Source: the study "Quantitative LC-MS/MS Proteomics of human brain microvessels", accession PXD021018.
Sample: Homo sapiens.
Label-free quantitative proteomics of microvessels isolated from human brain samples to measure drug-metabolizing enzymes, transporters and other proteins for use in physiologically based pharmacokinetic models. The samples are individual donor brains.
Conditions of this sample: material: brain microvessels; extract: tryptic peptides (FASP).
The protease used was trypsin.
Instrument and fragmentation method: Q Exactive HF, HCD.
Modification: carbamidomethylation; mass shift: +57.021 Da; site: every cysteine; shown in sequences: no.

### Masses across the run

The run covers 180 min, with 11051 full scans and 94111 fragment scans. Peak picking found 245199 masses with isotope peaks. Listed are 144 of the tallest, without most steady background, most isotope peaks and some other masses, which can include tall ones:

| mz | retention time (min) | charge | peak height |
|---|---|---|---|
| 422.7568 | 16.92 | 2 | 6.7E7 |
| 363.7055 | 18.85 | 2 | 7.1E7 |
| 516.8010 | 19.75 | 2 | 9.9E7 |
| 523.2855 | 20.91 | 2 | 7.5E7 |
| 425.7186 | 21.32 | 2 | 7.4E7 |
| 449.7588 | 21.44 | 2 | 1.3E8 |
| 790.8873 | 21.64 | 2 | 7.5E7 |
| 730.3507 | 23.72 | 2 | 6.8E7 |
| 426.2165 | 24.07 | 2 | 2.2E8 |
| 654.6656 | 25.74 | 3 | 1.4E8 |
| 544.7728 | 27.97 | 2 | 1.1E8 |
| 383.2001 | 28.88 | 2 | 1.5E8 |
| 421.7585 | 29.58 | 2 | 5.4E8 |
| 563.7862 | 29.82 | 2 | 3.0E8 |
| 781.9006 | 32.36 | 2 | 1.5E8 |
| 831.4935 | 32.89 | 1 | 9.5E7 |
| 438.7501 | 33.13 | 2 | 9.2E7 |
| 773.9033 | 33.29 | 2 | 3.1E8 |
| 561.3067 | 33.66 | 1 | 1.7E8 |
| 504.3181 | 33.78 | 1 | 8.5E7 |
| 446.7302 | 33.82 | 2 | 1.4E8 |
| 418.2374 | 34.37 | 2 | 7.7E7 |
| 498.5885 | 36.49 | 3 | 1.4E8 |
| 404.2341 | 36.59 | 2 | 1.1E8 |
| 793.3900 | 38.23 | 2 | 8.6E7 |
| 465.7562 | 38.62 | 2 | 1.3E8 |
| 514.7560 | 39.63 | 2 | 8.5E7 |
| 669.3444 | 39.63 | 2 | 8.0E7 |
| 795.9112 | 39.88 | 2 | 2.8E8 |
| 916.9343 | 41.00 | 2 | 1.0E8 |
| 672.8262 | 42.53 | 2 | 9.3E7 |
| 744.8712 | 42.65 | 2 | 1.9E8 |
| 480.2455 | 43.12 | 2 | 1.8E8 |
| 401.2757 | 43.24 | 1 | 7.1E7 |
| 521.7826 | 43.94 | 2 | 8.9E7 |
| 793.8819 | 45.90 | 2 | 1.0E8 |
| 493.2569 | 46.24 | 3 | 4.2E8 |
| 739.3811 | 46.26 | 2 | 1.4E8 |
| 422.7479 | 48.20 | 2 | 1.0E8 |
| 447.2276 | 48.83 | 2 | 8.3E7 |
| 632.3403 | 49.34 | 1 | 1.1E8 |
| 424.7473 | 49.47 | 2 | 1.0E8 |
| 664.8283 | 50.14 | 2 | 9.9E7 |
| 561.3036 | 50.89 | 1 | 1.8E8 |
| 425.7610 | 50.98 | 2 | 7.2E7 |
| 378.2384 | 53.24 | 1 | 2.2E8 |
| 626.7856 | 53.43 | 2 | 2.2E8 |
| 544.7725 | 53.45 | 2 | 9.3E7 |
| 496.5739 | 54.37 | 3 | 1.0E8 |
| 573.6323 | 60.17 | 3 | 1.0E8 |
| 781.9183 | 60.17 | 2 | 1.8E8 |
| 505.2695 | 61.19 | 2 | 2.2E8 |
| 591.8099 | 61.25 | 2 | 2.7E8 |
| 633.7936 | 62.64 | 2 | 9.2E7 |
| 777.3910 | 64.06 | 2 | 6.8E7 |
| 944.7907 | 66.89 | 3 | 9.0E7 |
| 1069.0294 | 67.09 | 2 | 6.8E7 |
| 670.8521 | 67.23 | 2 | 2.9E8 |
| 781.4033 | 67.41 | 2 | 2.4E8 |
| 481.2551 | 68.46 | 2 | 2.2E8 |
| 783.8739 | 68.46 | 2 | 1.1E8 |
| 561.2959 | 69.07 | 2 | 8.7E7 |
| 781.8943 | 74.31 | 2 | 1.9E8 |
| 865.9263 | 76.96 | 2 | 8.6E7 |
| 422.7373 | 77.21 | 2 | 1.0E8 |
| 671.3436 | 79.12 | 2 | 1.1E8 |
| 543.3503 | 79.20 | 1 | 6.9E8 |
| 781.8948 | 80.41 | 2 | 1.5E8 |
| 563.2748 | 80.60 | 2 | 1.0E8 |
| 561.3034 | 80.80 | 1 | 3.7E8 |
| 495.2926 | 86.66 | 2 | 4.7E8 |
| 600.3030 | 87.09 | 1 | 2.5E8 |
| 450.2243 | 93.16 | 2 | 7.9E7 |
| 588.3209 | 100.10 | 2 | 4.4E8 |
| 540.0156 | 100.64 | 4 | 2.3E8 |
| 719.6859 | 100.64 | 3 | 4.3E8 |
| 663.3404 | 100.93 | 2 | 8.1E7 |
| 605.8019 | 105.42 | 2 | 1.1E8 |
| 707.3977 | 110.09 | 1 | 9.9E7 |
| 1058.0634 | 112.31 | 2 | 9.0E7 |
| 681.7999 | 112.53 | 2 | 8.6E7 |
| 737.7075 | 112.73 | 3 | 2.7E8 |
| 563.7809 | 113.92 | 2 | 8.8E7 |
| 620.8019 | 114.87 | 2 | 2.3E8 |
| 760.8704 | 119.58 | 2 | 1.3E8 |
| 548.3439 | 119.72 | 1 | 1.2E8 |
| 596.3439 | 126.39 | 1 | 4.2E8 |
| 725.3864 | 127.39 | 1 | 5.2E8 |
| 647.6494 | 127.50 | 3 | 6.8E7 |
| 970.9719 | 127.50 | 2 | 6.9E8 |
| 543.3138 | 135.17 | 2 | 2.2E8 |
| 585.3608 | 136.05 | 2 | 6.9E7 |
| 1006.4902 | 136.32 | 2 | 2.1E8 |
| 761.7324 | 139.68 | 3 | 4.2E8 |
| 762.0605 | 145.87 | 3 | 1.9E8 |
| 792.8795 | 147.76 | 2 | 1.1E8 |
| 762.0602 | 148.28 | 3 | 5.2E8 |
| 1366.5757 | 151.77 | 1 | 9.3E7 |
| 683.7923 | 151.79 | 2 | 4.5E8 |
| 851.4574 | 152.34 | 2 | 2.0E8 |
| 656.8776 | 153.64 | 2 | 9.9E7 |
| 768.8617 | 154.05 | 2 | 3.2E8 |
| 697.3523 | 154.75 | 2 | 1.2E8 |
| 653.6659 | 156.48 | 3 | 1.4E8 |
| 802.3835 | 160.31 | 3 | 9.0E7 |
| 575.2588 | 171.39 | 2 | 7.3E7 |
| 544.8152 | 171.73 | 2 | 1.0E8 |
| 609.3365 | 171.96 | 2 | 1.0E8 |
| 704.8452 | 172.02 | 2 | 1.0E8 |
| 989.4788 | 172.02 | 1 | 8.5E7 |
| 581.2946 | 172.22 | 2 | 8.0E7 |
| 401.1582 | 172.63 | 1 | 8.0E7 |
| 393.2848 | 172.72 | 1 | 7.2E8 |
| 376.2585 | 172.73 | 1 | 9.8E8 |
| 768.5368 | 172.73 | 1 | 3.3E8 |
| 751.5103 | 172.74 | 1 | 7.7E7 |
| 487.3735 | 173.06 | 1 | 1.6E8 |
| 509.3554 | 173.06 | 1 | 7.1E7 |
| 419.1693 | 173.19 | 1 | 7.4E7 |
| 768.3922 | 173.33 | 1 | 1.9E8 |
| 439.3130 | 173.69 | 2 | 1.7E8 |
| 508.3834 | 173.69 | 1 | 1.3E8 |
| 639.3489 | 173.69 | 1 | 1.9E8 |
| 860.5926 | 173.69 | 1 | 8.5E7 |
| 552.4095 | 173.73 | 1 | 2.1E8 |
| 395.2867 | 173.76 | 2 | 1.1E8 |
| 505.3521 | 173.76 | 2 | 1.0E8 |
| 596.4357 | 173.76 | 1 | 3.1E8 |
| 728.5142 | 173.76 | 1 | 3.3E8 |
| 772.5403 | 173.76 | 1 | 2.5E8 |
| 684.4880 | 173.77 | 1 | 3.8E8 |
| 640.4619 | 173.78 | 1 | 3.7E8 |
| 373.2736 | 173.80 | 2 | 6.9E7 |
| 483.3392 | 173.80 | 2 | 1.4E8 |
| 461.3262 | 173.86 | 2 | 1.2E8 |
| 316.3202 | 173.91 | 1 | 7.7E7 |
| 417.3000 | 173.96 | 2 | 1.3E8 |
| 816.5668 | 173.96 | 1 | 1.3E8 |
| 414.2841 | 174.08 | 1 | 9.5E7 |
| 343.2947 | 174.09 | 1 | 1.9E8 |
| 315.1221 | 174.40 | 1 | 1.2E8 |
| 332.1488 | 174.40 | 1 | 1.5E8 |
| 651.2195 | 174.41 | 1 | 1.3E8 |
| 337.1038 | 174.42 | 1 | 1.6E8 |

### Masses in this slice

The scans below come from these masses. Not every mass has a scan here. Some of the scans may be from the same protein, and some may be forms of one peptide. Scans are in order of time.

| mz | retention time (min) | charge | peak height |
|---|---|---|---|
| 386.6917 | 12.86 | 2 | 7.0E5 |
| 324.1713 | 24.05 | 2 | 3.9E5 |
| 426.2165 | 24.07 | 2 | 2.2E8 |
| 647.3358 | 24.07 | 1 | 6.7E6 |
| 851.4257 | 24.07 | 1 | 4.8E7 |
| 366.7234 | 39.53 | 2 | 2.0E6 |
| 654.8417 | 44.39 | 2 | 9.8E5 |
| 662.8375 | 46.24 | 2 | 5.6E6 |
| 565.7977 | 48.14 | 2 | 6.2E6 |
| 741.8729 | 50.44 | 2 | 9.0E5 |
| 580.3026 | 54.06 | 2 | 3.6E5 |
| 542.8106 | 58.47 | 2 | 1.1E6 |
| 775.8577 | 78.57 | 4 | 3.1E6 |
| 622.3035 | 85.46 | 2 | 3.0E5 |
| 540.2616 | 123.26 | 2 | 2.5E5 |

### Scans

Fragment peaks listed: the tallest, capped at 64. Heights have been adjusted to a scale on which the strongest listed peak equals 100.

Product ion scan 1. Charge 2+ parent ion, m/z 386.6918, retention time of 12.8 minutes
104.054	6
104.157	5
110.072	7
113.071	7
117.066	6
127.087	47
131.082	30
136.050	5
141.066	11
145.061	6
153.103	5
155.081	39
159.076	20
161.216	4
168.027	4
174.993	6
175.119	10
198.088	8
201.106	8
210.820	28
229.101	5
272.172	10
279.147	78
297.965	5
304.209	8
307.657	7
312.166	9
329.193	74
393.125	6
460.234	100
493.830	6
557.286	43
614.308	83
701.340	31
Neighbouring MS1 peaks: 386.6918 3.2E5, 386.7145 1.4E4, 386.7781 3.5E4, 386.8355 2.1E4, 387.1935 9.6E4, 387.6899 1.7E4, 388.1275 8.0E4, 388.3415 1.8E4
Peaks accounted for: 175.119 [y1+]; 272.172 [y2+]; 329.193 [y3+]; 460.234 [y4+]; 557.286 [y5+]; 279.147 [y5++]; 614.308 [y6+]; 307.657 [y6++]; 701.340 [y7+]; 159.076 [b2+]; 312.166 [y3-NH3+]; 141.066 [b2-H2O+]; 198.088 [b3-H2O+]; 131.082 [a2+]; 117.066 [int SG-CO]; 127.087 [int GP-CO]; 145.061 [int SG]; 155.081 [int GP]; 201.106 [int PM-CO]; 229.101 [int PM]; 104.054 [immonium M]
Best candidate: ASGPMGPR, near certain, 99%

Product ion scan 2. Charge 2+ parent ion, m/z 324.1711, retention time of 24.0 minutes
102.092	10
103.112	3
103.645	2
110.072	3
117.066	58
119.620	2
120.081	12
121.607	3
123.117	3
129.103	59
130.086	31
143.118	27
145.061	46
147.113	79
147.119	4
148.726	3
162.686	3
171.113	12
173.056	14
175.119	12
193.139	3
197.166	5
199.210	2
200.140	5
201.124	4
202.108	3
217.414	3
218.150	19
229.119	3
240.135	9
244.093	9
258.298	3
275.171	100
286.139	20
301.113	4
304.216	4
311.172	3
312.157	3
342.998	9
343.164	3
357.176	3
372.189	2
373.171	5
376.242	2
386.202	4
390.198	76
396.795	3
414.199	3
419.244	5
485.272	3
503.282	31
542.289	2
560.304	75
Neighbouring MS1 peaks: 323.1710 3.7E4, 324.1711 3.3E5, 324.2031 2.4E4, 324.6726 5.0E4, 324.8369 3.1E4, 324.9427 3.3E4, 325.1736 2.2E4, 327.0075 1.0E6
Peaks accounted for: 147.113 [y1+]; 218.150 [y2+]; 275.171 [y3+]; 390.198 [y4+]; 503.282 [y5+]; 560.304 [y6+]; 145.061 [b2+]; 373.171 [b4+]; 129.103 [y1-H2O+]; 130.086 [y1-NH3+]; 200.140 [y2-H2O+]; 201.124 [y2-NH3+]; 372.189 [y4-H2O+]; 485.272 [y5-H2O+]; 542.289 [y6-H2O+]; 240.135 [b3-H2O+]; 117.066 [a2+]; 143.118 [int GL-CO]; 171.113 [int GL]; 173.056 [int DG]; 229.119 [int LD]; 244.093 [int DGA]; 286.139 [int GLD]; 343.164 [int GLDG]; 357.176 [int LDGA]
Best candidate: SGLDGAK, near certain, 99%

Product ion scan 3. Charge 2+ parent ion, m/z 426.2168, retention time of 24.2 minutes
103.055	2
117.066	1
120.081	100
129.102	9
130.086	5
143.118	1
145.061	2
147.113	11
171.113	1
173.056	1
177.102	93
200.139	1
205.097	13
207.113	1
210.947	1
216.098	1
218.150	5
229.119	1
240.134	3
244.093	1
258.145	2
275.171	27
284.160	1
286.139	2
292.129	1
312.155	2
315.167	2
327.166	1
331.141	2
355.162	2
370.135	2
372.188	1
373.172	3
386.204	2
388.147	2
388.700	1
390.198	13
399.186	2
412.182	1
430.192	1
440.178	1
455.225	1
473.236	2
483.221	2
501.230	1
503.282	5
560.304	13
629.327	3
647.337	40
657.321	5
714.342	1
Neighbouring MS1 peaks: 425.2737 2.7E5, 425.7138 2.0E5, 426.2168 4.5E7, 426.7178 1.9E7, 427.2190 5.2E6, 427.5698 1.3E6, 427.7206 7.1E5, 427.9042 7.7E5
Relative to scan 2, this peptide measures about 204.09 Da heavier. The two peak together, so the shorter may have broken off the longer in the ion source. Shared peaks include that scan's y1+, y2+, y3+, y4+, y5+ and y6+.
Peaks accounted for: 147.113 [y1+]; 218.150 [y2+]; 275.171 [y3+]; 390.198 [y4+]; 503.282 [y5+]; 560.304 [y6+]; 647.337 [y7+]; 205.097 [b2+]; 292.129 [b3+]; 129.102 [y1-H2O+]; 130.086 [y1-NH3+]; 200.139 [y2-H2O+]; 258.145 [y3-NH3+]; 372.188 [y4-H2O+]; 373.172 [y4-NH3+]; 629.327 [y7-H2O+]; 315.167 [y7-H2O++]; 388.700 [y8-H2O++]; 331.141 [b4-H2O+]; 177.102 [a2+]; 117.066 [int SG-CO]; 143.118 [int GL-CO]; 145.061 [int SG]; 171.113 [int GL]; 173.056 [int DG]; 229.119 [int LD]; 244.093 [int DGA]; 286.139 [int GLD]; 120.081 [immonium F]
Best candidate: GFSGLDGAK, near certain, 99%

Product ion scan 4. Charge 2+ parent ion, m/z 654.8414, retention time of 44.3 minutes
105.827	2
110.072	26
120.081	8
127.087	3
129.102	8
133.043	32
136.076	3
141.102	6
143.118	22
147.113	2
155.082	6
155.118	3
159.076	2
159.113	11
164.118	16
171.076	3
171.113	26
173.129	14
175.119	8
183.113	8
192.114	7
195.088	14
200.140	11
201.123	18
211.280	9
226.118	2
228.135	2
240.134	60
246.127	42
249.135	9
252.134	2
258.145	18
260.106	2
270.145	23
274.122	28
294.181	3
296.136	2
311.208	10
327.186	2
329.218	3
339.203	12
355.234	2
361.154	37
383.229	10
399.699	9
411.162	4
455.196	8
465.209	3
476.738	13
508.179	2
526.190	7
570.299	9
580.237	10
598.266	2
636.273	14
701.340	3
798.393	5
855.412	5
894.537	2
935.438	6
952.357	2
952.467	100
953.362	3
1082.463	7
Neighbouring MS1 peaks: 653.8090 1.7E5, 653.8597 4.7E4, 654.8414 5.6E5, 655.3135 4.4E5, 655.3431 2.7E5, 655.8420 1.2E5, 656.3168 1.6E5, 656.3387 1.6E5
Peaks accounted for: 175.119 [y1+]; 570.299 [y6+]; 701.340 [y7+]; 798.393 [y8+]; 399.699 [y8++]; 855.412 [y9+]; 952.467 [y10+]; 476.738 [y10++]; 171.113 [b2+]; 258.145 [b3+]; 935.438 [y10-NH3+]; 240.134 [b3-H2O+]; 339.203 [b4-H2O+]; 143.118 [a2+]; 252.134 [int PGP]
Best candidate: GISVPGPMGPSGPR, near certain, 99%

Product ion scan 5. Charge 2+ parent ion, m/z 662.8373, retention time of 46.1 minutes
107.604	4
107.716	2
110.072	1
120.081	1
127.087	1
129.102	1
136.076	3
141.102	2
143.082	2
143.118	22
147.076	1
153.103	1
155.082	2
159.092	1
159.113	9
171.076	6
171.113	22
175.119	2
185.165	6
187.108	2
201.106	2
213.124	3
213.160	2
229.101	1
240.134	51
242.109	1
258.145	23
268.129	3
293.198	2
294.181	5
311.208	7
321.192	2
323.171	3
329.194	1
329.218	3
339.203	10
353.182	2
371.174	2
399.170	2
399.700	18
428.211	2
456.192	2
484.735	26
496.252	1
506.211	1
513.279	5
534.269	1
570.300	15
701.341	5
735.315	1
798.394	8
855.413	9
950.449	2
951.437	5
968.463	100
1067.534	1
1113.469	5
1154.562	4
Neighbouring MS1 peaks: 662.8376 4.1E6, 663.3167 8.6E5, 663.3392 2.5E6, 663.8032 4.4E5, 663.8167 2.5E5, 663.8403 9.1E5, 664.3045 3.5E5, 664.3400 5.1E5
Compared with scan 4, this peptide measures about 15.99 Da heavier. Shared peaks include that scan's b2+, b3+, y1+, y6+, y7+, y8+, y8++ and y9+. Moved by the same mass, divided by the ion's charge: that scan's y10+ to 968.463, y10++ to 484.735.
Peaks accounted for: 175.119 [y1+]; 329.194 [y3+]; 513.279 [y5+]; 570.300 [y6+]; 701.341 [y7+]; 798.394 [y8+]; 399.700 [y8++]; 855.413 [y9+]; 428.211 [y9++]; 968.463 [y10+]; 484.735 [y10++]; 1067.534 [y11+]; 534.269 [y11++]; 1154.562 [y12+]; 171.113 [b2+]; 258.145 [b3+]; 496.252 [y5-NH3+]; 950.449 [y10-H2O+]; 951.437 [y10-NH3+]; 153.103 [b2-H2O+]; 240.134 [b3-H2O+]; 339.203 [b4-H2O+]; 143.118 [a2+]; 127.087 [int GP-CO]; 143.082 [int P[Oxidation]G-CO]; 155.082 [int GP]; 159.113 [int SV-CO]; 171.076 [int P[Oxidation]G]; 187.108 [int SV]; 201.106 [int PM-CO]; 213.124 [int VP[Oxidation]]; 229.101 [int PM]; 268.129 [int P[Oxidation]GP]; 399.170 [int P[Oxidation]GPM]; 456.192 [int P[Oxidation]GPMG]
Best candidate: GISVP[Oxidation]GPMGPSGPR, near certain, 99%

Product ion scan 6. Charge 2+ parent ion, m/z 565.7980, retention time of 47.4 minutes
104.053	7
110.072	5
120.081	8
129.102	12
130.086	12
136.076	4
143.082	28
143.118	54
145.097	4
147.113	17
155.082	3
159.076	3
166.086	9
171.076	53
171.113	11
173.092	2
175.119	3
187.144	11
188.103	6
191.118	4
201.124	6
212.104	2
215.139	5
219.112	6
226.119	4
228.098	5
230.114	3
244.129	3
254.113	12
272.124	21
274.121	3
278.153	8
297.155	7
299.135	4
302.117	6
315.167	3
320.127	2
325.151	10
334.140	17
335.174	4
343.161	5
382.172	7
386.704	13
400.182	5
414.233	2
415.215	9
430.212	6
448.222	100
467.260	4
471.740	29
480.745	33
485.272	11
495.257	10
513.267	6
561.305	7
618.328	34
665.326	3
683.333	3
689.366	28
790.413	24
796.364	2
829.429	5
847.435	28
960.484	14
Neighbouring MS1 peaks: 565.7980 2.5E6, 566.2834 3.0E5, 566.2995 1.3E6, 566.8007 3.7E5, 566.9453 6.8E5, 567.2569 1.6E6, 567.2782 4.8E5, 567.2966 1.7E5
Peaks accounted for: 147.113 [y1+]; 278.153 [y2+]; 335.174 [y3+]; 448.222 [y4+]; 561.305 [y5+]; 618.328 [y6+]; 689.366 [y7+]; 790.413 [y8+]; 847.435 [y9+]; 960.484 [y10+]; 480.745 [y10++]; 171.113 [b2+]; 513.267 [b6+]; 129.102 [y1-H2O+]; 130.086 [y1-NH3+]; 430.212 [y4-H2O+]; 386.704 [y8-H2O++]; 829.429 [y9-H2O+]; 415.215 [y9-H2O++]; 471.740 [y10-H2O++]; 495.257 [b6-H2O+]; 143.118 [a2+]; 485.272 [a6+]; 143.082 [int P[Oxidation]G-CO]; 145.097 [int TA-CO]; 155.082 [int TA-H2O]; 159.076 [int GT]; 171.076 [int P[Oxidation]G]; 173.092 [int TA]; 212.104 [int GTA-H2O]; 230.114 [int GTA]; 254.113 [int P[Oxidation]GT-H2O]; 272.124 [int P[Oxidation]GT]; 302.117 [int P[Oxidation]GM]; 343.161 [int P[Oxidation]GTA]; 400.182 [int P[Oxidation]GTAG]; 104.053 [immonium M]
Best candidate: GLP[Oxidation]GTAGLP[Oxidation]GMK, very likely, 90%

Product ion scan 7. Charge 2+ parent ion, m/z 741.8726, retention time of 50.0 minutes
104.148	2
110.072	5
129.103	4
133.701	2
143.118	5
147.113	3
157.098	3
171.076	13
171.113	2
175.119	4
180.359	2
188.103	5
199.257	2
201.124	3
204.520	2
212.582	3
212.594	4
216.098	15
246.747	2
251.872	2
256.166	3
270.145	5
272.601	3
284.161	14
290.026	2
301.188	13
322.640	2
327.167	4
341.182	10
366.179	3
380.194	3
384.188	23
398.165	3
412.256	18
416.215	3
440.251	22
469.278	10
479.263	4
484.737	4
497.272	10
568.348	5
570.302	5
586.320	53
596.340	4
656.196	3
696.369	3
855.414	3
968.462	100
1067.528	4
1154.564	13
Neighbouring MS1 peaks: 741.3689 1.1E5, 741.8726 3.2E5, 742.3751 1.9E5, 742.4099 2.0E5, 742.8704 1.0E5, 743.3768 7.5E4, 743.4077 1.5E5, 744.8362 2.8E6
Relative to scan 5, the neutral mass is about 158.07 Da heavier. Recurring here: scan 5's y1+, y6+, y9+, y10+ and y10++. Moved by the same mass: scan 5's b3+ to 416.215 (b5+ here).
Peaks accounted for: 175.119 [y1+]; 570.302 [y6+]; 855.414 [y9+]; 968.462 [y10+]; 484.737 [y10++]; 216.098 [b3+]; 416.215 [b5+]; 1067.528 [b12+]; 1154.564 [b13+]; 497.272 [b6-H2O+]; 188.103 [a3+]; 270.145 [int VP[Oxidation]G]
Best candidate: TGGISVP[Oxidation]GPMGPSGPR, very likely, 90%

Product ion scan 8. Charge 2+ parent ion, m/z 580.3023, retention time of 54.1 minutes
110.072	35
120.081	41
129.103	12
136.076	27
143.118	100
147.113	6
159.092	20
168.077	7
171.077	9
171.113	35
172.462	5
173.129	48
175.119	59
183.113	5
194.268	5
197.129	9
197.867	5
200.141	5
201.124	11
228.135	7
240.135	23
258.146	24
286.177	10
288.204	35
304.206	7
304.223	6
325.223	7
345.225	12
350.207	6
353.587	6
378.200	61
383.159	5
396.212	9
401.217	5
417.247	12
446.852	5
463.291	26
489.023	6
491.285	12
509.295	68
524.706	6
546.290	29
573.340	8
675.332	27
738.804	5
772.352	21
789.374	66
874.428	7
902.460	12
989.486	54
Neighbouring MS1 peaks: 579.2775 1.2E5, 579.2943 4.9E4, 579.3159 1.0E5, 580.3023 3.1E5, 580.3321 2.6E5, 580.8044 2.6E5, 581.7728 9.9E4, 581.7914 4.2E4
Peaks accounted for: 175.119 [y1+]; 288.204 [y2+]; 417.247 [y3+]; 546.290 [y4+]; 675.332 [y5+]; 789.374 [y6+]; 902.460 [y7+]; 989.486 [y8+]; 171.113 [b2+]; 258.146 [b3+]; 772.352 [y6-NH3+]; 240.135 [b3-H2O+]; 143.118 [a2+]; 173.129 [int LS-CO]; 183.113 [int LS-H2O]; 200.141 [int LN-CO]; 201.124 [int LS]; 228.135 [int LN]
Best candidate: GLSLNEEEIR, near certain, 99%

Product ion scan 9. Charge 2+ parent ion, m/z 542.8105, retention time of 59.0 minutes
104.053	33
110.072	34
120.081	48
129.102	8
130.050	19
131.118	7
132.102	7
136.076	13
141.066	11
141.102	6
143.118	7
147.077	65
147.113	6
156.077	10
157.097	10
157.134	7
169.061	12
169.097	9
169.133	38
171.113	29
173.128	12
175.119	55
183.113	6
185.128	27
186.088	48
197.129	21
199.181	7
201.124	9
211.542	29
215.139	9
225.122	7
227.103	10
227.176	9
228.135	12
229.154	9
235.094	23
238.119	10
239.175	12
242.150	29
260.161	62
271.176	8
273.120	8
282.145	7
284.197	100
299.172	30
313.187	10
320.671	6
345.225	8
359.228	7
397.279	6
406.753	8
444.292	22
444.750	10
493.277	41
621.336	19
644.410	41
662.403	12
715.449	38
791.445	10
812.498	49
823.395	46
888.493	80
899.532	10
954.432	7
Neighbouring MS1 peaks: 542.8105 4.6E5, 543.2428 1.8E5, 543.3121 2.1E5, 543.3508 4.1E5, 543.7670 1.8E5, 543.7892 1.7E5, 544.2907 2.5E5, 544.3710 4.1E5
Peaks accounted for: 175.119 [y1+]; 345.225 [y3+]; 444.292 [y4+]; 644.410 [y6+]; 715.449 [y7+]; 812.498 [y8+]; 406.753 [y8++]; 899.532 [y9+]; 186.088 [b2+]; 273.120 [b3+]; 271.176 [y2-NH3+]; 169.061 [b2-NH3+]
Best candidate: ANSPASLVGLR, near certain, 99%

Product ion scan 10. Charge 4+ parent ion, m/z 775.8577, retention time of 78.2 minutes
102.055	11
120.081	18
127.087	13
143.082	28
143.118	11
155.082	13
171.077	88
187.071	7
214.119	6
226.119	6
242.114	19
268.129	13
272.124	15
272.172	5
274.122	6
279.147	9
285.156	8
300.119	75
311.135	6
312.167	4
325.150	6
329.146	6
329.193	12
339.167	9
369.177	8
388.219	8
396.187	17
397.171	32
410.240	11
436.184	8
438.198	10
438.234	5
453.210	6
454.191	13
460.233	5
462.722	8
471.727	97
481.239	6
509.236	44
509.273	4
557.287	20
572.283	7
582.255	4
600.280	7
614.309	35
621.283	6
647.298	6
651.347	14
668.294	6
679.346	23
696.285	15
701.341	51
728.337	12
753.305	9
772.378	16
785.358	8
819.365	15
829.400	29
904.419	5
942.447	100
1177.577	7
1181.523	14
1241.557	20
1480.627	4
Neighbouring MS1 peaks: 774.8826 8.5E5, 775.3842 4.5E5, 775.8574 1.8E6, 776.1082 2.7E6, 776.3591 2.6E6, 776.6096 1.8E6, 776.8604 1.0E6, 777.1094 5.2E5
Peaks accounted for: 272.172 [y2+]; 329.193 [y3+]; 460.233 [y4+]; 557.287 [y5+]; 279.147 [y5++]; 614.309 [y6+]; 701.341 [y7+]; 772.378 [y8+]; 829.400 [y9+]; 942.447 [y10+]; 471.727 [y10++]; 1241.557 [y13+]; 621.283 [y13++]; 819.365 [y17++]; 438.234 [b5+]; 679.346 [b8+]; 312.167 [y3-NH3+]; 462.722 [y10-H2O++]; 143.118 [a2+]; 410.240 [a5+]; 651.347 [a8+]; 127.087 [int GP-CO]; 143.082 [int P[Oxidation]G-CO]; 155.082 [int GP]; 171.077 [int P[Oxidation]G]; 187.071 [int GE]; 226.119 [int PQ]; 242.114 [int P[Oxidation]GA]; 268.129 [int P[Oxidation]GP]; 300.119 [int P[Oxidation]GE]; 325.150 [int GPP[Oxidation]G]; 329.146 [int P[Oxidation]GAS]; 339.167 [int PP[Oxidation]GA]; 396.187 [int P[Oxidation]GPQ]; 397.171 [int PP[Oxidation]GE]; 438.198 [int P[Oxidation]GPP[Oxidation]G]; 453.210 [int P[Oxidation]GPQG]; 509.236 [int P[Oxidation]GPP[Oxidation]GA]; 600.280 [int P[Oxidation]GPQGF]; 102.055 [immonium E]; 120.081 [immonium F]
Best candidate: GLP[Oxidation]GPP[Oxidation]GAP[Oxidation]GPQGFQGPP[Oxidation]GEP[Oxidation]GEP[Oxidation]GASGPMGPR, long shot, 35%; other, likely, 65%

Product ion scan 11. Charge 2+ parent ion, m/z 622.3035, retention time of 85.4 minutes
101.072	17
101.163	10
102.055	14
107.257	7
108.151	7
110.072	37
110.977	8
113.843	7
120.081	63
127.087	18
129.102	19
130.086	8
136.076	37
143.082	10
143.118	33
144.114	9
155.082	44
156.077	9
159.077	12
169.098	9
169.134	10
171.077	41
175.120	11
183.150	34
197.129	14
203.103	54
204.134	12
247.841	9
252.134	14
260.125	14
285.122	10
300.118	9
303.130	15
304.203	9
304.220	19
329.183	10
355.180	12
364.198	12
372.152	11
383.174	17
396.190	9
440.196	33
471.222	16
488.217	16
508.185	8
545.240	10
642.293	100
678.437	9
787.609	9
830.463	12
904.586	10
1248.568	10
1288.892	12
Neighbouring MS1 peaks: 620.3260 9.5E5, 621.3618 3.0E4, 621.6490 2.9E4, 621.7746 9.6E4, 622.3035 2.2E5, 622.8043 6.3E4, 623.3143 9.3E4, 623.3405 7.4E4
Peaks accounted for: 203.103 [y2+]; 260.125 [y3+]; 488.217 [y5+]; 545.240 [y6+]; 642.293 [y7+]; 303.130 [b4+]; 171.077 [b2-H2O+]; 285.122 [b4-H2O+]; 252.134 [int PGP]; 329.183 [int TGGI]; 383.174 [int PGPM]; 440.196 [int PGPMG]
Best candidate: STGGISVPGPMGPS, very likely, 90%

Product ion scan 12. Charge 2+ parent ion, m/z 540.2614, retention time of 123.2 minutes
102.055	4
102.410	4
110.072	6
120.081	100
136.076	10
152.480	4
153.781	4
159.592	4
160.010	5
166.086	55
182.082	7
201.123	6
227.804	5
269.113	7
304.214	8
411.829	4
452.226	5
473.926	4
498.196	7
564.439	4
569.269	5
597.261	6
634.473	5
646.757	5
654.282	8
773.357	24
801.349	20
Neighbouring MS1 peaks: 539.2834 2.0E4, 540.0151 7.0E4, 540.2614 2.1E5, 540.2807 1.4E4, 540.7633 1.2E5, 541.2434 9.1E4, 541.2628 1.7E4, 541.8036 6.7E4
Peaks accounted for: 166.086 [y1+]; 498.196 [b5+]; 597.261 [b6+]; 654.282 [b7+]; 801.349 [b8+]; 569.269 [a6+]; 773.357 [a8+]; 110.072 [immonium H]; 120.081 [immonium F]
Best candidate: DSTGHVGFIF, near certain, 99%

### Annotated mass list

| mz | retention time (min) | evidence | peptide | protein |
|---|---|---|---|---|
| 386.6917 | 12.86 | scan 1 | ASGPMGPR | COL1A1 |
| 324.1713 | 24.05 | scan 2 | SGLDGAK | COL1A1 |
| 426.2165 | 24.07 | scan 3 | GFSGLDGAK | COL1A1 |
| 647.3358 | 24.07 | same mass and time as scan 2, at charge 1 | SGLDGAK | COL1A1 |
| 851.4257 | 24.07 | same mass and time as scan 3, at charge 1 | GFSGLDGAK | COL1A1 |
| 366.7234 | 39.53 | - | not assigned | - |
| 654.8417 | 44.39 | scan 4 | GISVPGPMGPSGPR | COL1A1 |
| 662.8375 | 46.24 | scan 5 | GISVP[Oxidation]GPMGPSGPR | COL1A1 |
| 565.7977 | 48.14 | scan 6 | GLP[Oxidation]GTAGLP[Oxidation]GMK | COL1A1 |
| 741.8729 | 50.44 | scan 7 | TGGISVP[Oxidation]GPMGPSGPR | COL1A1 |
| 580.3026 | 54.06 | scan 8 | GLSLNEEEIR | SDCBP |
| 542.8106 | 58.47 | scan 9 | ANSPASLVGLR | SDCBP |
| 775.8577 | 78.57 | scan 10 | GLP[Oxidation]GPP[Oxidation]GAP[Oxidation]GPQGFQGPP[Oxidation]GEP[Oxidation]GEP[Oxidation]GASGPMGPR (only a guess) | COL1A1, if the peptide is right |
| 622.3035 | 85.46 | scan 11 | STGGISVPGPMGPS | COL1A1 |
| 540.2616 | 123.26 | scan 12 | DSTGHVGFIF | SDCBP |

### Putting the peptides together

- Scans 1, 2, 3, 4, 5, 6, 7 and 11: 7 peptides of Collagen alpha-1(I) chain (COL1A1, P02452). These scans cover residues 171-187, 213-220, 254-265 and 269-277 of its 1464 residues. Scan 10 may belong here too.
- Scans 8, 9 and 12: 3 peptides of Syntenin-1 (SDCBP, O00560). These scans cover residues 58-67, 143-153 and 204-213 of its 298 residues.